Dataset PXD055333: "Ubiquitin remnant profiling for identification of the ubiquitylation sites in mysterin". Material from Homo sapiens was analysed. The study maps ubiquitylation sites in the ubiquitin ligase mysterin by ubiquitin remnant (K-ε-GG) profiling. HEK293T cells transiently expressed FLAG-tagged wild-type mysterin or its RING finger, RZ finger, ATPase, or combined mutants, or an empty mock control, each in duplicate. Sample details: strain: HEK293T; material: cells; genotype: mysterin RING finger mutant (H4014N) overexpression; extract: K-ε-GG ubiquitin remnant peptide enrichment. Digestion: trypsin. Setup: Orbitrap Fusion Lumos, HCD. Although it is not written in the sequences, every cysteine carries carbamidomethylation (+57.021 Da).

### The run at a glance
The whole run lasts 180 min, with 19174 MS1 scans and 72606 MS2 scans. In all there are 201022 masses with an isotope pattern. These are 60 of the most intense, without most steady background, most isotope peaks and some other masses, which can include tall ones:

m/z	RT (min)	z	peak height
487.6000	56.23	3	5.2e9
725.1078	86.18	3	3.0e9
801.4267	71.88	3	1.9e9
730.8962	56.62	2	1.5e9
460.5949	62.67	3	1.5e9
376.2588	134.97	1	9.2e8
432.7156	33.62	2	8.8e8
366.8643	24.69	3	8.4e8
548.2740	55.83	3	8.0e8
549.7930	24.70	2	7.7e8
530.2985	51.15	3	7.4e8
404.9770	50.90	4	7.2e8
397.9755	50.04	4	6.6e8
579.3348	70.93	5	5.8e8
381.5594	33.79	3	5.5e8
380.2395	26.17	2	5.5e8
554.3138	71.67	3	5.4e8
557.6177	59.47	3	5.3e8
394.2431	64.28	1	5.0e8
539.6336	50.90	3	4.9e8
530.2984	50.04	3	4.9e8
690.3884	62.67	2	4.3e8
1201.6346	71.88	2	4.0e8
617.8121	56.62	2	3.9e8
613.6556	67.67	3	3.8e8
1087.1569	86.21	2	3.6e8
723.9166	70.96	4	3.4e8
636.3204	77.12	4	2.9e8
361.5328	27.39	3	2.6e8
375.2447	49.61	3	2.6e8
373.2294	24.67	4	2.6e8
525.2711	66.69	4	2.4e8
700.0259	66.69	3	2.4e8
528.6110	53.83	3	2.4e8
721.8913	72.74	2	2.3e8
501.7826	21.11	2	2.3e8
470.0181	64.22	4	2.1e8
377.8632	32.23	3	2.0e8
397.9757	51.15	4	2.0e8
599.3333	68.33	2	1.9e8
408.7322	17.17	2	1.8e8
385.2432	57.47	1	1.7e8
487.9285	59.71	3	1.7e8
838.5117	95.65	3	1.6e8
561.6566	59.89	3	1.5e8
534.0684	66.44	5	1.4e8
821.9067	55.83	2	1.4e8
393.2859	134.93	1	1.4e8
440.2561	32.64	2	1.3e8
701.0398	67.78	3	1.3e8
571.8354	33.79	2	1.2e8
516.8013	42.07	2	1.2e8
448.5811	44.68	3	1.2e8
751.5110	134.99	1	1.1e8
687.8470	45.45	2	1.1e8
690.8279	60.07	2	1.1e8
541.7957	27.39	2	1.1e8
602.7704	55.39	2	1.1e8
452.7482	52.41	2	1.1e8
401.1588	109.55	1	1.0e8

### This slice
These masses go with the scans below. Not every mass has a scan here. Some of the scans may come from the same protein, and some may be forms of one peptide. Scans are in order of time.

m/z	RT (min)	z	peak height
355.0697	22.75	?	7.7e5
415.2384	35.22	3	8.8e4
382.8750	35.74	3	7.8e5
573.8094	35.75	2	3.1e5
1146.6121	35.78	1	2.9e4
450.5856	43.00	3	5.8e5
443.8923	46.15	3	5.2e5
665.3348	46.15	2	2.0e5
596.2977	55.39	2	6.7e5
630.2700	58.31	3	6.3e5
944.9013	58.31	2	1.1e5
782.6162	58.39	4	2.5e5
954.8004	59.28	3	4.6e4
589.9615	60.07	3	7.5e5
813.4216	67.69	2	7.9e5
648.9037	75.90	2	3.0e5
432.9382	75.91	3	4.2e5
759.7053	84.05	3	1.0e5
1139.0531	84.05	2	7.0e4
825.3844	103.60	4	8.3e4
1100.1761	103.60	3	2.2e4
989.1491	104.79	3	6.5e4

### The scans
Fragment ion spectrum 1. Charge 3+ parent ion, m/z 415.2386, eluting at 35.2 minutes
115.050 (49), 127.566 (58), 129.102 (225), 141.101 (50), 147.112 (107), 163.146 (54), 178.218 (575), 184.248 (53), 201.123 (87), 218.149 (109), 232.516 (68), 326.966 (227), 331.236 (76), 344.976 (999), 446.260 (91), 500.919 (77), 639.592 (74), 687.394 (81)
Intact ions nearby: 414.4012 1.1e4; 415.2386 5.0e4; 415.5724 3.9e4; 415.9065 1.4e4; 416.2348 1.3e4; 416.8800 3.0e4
Candidate peptides:
- KAK(gg)DQLDIAK (prob. 60%)
- K(gg)AKDQLDIAK (prob. 40%)
Positional isomers that this scan does not fully resolve.
Fragment matches (best match): y1 (147.112), y2 (218.149), y3 (331.236), y4 (446.260), y6 (687.394), y1-H2O (129.102), y2-NH3 (201.123)

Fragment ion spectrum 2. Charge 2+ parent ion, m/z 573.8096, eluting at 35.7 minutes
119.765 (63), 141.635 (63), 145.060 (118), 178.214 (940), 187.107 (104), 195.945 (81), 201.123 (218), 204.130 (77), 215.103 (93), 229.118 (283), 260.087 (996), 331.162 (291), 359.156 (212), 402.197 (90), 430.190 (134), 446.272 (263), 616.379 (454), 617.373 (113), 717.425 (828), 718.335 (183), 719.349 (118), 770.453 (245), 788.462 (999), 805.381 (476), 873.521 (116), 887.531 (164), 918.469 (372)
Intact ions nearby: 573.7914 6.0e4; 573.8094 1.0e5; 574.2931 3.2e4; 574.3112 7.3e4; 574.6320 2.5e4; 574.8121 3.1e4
Candidate peptides:
- SGDVATGLK(gg)GK (prob. 90%)
- SGDVATGLKGK(gg) (prob. 5%)
Positional isomers that this scan does not fully resolve.
Fragment matches (best match): y3 (446.272), y5 (616.379), y6 (717.425), y7 (788.462), y8 (887.531), b2 (145.060), b3 (260.087), b4 (359.156), b5 (430.190), y2-NH3 (187.107), y7-H2O (770.453), a4 (331.162), a5 (402.197), int(DV) (215.103)

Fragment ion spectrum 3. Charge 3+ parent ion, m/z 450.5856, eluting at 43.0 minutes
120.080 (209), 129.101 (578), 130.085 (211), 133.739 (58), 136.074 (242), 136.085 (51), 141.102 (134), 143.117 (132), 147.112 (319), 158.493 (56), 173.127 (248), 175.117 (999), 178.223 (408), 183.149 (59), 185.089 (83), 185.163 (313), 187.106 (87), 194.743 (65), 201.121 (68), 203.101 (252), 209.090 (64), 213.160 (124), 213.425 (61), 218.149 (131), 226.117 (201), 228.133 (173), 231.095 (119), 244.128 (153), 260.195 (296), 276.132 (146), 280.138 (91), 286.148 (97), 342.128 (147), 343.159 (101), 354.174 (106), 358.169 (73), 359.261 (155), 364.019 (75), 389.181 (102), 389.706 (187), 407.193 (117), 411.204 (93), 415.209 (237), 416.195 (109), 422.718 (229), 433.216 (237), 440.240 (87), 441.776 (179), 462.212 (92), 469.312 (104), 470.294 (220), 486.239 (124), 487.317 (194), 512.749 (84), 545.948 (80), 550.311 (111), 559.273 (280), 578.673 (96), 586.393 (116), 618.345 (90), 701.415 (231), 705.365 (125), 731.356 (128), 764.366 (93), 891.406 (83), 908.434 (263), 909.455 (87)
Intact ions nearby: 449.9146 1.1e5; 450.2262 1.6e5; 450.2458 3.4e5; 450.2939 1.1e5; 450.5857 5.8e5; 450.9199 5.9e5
Candidate peptides:
- DKYK(gg)DVQVLK (prob. 95%)
Fragment matches: y1 (147.112), y2 (260.195), y3 (359.261), y4 (487.317), y5 (586.393), y6 (701.415), b2 (244.128), b3 (407.193), b5 (764.366), y1-H2O (129.101), y1-NH3 (130.085), y4-H2O (469.312), y4-NH3 (470.294), b2-H2O (226.117), b3-H2O (389.181), int(DVQ) (343.159), imm(Y) (136.074)

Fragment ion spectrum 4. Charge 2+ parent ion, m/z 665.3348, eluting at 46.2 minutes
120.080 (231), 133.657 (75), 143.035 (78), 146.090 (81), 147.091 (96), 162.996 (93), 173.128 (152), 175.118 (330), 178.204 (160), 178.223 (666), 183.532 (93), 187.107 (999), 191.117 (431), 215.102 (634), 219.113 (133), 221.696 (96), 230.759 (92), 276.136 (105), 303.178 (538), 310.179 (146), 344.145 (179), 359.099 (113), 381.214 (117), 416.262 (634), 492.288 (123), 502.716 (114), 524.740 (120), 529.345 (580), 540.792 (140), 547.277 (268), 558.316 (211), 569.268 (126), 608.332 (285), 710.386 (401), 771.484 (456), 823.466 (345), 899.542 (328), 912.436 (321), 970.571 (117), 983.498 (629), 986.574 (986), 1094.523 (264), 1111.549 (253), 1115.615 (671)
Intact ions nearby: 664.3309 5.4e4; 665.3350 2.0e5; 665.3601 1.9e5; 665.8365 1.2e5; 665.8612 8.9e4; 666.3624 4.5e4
Candidate peptides:
- AFQCLSK(gg)AYK (prob. 99%)
Fragment matches: y2 (310.179), y3 (381.214), y5 (710.386), y6 (823.466), y7 (983.498), y8 (1111.549), b2 (219.113), y8-NH3 (1094.523), y8-H2O++ (547.277), a2 (191.117), imm(F) (120.080)

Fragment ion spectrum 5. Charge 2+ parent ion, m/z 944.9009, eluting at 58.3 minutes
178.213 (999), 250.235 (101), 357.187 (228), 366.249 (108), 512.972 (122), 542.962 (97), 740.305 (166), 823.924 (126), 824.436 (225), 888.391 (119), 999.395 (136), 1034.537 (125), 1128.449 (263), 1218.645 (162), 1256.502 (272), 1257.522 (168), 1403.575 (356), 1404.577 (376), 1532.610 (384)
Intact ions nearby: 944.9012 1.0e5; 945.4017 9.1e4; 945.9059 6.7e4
Candidate peptides:
- NK(gg)EFQECVECFER (prob. 99%)
Fragment matches: y5 (740.305), y7 (999.395), y8 (1128.449), y9 (1256.502), y10 (1403.575), y11 (1532.610), b2 (357.187), y10 isotope (1404.577)

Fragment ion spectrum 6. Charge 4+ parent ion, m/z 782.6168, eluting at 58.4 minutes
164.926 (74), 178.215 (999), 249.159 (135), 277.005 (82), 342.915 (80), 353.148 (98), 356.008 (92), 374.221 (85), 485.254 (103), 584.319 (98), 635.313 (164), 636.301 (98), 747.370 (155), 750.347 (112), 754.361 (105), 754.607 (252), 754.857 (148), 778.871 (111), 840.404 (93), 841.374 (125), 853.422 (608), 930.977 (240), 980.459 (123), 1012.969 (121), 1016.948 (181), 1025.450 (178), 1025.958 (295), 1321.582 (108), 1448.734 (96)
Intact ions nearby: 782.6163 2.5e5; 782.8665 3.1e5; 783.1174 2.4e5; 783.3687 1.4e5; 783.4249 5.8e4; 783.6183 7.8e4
Candidate peptides:
- LYAHVYGNGQSEKPDEN(deam)EK(gg)AFQCLSK (prob. 45%)
- LYAHVYGN(deam)GQSEKPDENEK(gg)AFQCLSK (prob. 35%)
- other (prob. 20%)
Fragment matches (best match): y5 (635.313), y7 (853.422), y16++ (1012.969), b4 (485.254), b5 (584.319), b6 (747.370), b18++ (1016.948), a2 (249.159)

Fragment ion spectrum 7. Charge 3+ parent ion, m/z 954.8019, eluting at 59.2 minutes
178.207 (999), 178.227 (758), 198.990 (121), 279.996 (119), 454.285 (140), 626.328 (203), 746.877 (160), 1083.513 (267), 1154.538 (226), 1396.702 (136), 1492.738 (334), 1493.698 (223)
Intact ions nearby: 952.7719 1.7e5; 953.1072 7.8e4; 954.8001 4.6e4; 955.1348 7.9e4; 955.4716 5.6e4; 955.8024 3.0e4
Candidate peptides:
- LGPASAADTGSEAK(gg)PGALAEGAAEPEPQR (prob. 60%)
- other (prob. 40%)
Fragment matches: y5 (626.328), y10 (1083.513), y11 (1154.538), y15 (1492.738), y15++ (746.877)

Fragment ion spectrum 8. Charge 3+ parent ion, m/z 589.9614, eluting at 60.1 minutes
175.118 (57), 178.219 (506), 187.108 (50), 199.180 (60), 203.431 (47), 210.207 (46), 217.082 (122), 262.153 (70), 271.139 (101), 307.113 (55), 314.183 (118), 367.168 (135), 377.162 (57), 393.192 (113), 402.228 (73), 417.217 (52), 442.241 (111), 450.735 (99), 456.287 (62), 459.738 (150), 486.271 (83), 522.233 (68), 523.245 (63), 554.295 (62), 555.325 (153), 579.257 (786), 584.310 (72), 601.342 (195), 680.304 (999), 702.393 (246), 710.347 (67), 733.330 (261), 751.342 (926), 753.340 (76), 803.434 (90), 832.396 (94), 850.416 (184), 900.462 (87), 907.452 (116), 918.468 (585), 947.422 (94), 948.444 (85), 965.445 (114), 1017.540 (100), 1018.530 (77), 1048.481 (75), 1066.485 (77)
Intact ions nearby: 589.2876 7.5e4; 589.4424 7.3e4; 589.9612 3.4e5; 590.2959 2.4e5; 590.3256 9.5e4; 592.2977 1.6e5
Candidate peptides:
- AK(gg)QLFTDVATGEMSR (prob. 99%)
Fragment matches: y1 (175.118), y2 (262.153), y3 (393.192), y4 (522.233), y5 (579.257), y6 (680.304), y7 (751.342), y8 (850.416), y9 (965.445), y10 (1066.485), b2 (314.183), b3 (442.241), b4 (555.325), b5 (702.393), b6 (803.434), b6++ (402.228), b7 (918.468), b7++ (459.738), b8 (1017.540), y7-H2O (733.330), y7-H2O++ (367.168), y8-H2O (832.396), y9-H2O (947.422), y10-H2O (1048.481), b7-H2O (900.462), b7-H2O++ (450.735), int(TD) (217.082)

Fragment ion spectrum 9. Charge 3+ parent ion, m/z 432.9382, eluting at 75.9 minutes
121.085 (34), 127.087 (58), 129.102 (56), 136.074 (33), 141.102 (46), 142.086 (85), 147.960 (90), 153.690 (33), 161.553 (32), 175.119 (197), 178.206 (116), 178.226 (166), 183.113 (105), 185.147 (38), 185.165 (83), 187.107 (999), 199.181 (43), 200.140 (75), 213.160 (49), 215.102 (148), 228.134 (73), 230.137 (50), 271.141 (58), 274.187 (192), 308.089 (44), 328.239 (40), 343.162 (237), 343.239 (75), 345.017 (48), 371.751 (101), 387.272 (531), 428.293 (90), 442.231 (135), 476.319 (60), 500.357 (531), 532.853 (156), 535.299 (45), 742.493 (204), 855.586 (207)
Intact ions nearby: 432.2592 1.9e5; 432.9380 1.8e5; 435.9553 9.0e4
Candidate peptides:
- DVQVLK(gg)ILVR (prob. 99%)
Fragment matches: y1 (175.119), y2 (274.187), y3 (387.272), y4 (500.357), y5 (742.493), y5++ (371.751), y6 (855.586), y6++ (428.293), b2 (215.102), b3 (343.162), b4 (442.231), a2 (187.107), int(VL-CO) (185.165), int(VQ-CO) (200.140), int(VL) (213.160), int(VQ) (228.134)

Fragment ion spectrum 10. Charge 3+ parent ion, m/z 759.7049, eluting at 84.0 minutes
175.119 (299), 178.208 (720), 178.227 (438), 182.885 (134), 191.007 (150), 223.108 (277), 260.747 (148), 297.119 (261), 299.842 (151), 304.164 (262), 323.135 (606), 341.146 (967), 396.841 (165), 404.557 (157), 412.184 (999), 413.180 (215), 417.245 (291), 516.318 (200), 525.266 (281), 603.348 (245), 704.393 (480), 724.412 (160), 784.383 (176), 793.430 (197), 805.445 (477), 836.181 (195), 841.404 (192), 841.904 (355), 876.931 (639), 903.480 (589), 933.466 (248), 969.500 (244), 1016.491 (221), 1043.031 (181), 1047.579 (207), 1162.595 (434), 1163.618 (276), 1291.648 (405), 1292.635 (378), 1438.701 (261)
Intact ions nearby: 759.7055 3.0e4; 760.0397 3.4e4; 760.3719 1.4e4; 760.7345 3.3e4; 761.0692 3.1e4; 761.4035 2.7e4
Candidate peptides:
- (pyro)-QTQALADQFEDK(gg)TTSVLER (prob. 99%)
Fragment matches: y1 (175.119), y2 (304.164), y3 (417.245), y4 (516.318), y5 (603.348), y6 (704.393), y7 (805.445), y8 (1047.579), y9 (1162.595), y10 (1291.648), y11 (1438.701), y13++ (841.404), y14++ (876.931), y15++ (933.466), b3 (341.146), b4 (412.184), b5 (525.266), b3-H2O (323.135), y13++ isotope (841.904)

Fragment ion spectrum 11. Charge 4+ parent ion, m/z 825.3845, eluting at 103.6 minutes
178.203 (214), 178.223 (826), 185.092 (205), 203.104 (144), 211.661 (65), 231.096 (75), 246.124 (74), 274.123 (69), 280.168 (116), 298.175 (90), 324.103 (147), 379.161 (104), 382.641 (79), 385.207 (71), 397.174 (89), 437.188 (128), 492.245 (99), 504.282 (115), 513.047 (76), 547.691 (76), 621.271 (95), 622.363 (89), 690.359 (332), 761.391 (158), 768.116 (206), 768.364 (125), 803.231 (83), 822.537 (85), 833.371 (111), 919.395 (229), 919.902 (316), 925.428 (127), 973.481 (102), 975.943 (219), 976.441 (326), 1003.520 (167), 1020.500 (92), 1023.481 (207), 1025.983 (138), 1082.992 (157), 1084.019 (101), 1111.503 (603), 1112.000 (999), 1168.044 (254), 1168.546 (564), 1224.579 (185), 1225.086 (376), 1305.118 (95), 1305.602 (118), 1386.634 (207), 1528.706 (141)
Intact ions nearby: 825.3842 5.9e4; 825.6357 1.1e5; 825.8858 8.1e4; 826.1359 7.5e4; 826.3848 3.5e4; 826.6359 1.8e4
Candidate peptides:
- ETPSLYCLLGDVLGDHSCYDK(gg)AWELSR (prob. 99%)
Fragment matches: y4 (504.282), y5 (690.359), y6 (761.391), y7 (1003.520), y11 (1528.706), y12++ (833.371), y14++ (919.395), y15++ (975.943), y17++ (1082.992), y18++ (1111.503), y19++ (1168.044), y20++ (1224.579), y25+++ (1023.481), b2 (231.096), b4-H2O (397.174), a2 (203.104), int(PSL-H2O) (280.168), int(PSL) (298.175), int(LGDV) (385.207), int(LYC) (437.188), int(PSLYC) (621.271), y14++ isotope (919.902), y15++ isotope (976.441), y18++ isotope (1112.000), y19++ isotope (1168.546), y20++ isotope (1225.086)

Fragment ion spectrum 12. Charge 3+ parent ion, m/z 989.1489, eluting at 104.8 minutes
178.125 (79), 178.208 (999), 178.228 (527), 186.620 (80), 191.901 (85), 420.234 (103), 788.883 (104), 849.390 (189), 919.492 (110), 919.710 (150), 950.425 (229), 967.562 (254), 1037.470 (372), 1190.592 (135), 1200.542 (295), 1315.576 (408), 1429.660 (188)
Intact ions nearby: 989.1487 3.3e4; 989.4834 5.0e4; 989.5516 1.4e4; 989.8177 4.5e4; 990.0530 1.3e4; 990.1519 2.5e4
Candidate peptides:
- IDSYLEK(gg)QVVTFLDYSTDLDTTER (prob. 90%)
Fragment matches: y7 (849.390), y8 (950.425), y9 (1037.470), y10 (1200.542), y11 (1315.576), b9 (1190.592)

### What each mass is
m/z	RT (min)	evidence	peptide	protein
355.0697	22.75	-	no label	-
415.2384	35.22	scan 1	KAK(gg)DQLDIAK (site uncertain)	TTC27
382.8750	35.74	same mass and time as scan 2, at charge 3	SGDVATGLK(gg)GK (site uncertain)	TTC27
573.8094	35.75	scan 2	SGDVATGLK(gg)GK (site uncertain)	TTC27
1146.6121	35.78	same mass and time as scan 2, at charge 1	SGDVATGLK(gg)GK (site uncertain)	TTC27
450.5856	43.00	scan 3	DKYK(gg)DVQVLK	TTC27
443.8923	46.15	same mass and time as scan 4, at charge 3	AFQCLSK(gg)AYK	TTC27
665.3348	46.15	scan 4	AFQCLSK(gg)AYK	TTC27
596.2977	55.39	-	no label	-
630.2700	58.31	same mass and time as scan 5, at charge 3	NK(gg)EFQECVECFER	TTC27
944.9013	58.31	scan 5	NK(gg)EFQECVECFER	TTC27
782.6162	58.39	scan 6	LYAHVYGNGQSEKPDEN(deam)EK(gg)AFQCLSK (only a guess)	TTC27, if the peptide is right
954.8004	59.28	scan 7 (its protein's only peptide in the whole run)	LGPASAADTGSEAK(gg)PGALAEGAAEPEPQR (uncertain)	TERF2IP, if the peptide is right (rests on one peptide)
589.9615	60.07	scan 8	AK(gg)QLFTDVATGEMSR	TTC27
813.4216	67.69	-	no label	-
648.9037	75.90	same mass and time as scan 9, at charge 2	DVQVLK(gg)ILVR	TTC27
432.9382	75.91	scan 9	DVQVLK(gg)ILVR	TTC27
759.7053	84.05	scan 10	(pyro)-QTQALADQFEDK(gg)TTSVLER	TTC27
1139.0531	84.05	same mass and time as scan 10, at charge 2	(pyro)-QTQALADQFEDK(gg)TTSVLER	TTC27
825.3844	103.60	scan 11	ETPSLYCLLGDVLGDHSCYDK(gg)AWELSR	TTC27
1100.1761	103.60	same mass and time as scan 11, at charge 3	ETPSLYCLLGDVLGDHSCYDK(gg)AWELSR	TTC27
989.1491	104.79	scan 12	IDSYLEK(gg)QVVTFLDYSTDLDTTER	TTC27

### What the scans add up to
- Scans 1, 2, 3, 4, 5, 8, 9, 10, 11 and 12: 10 peptides of Tetratricopeptide repeat protein 27 (TTC27, Q6P3X3). These scans cover residues 66-89, 249-258, 409-427, 497-523, 540-552, 660-673, 683-693, 733-742 and 802-816 of its 843 residues. Scan 6 may belong here too.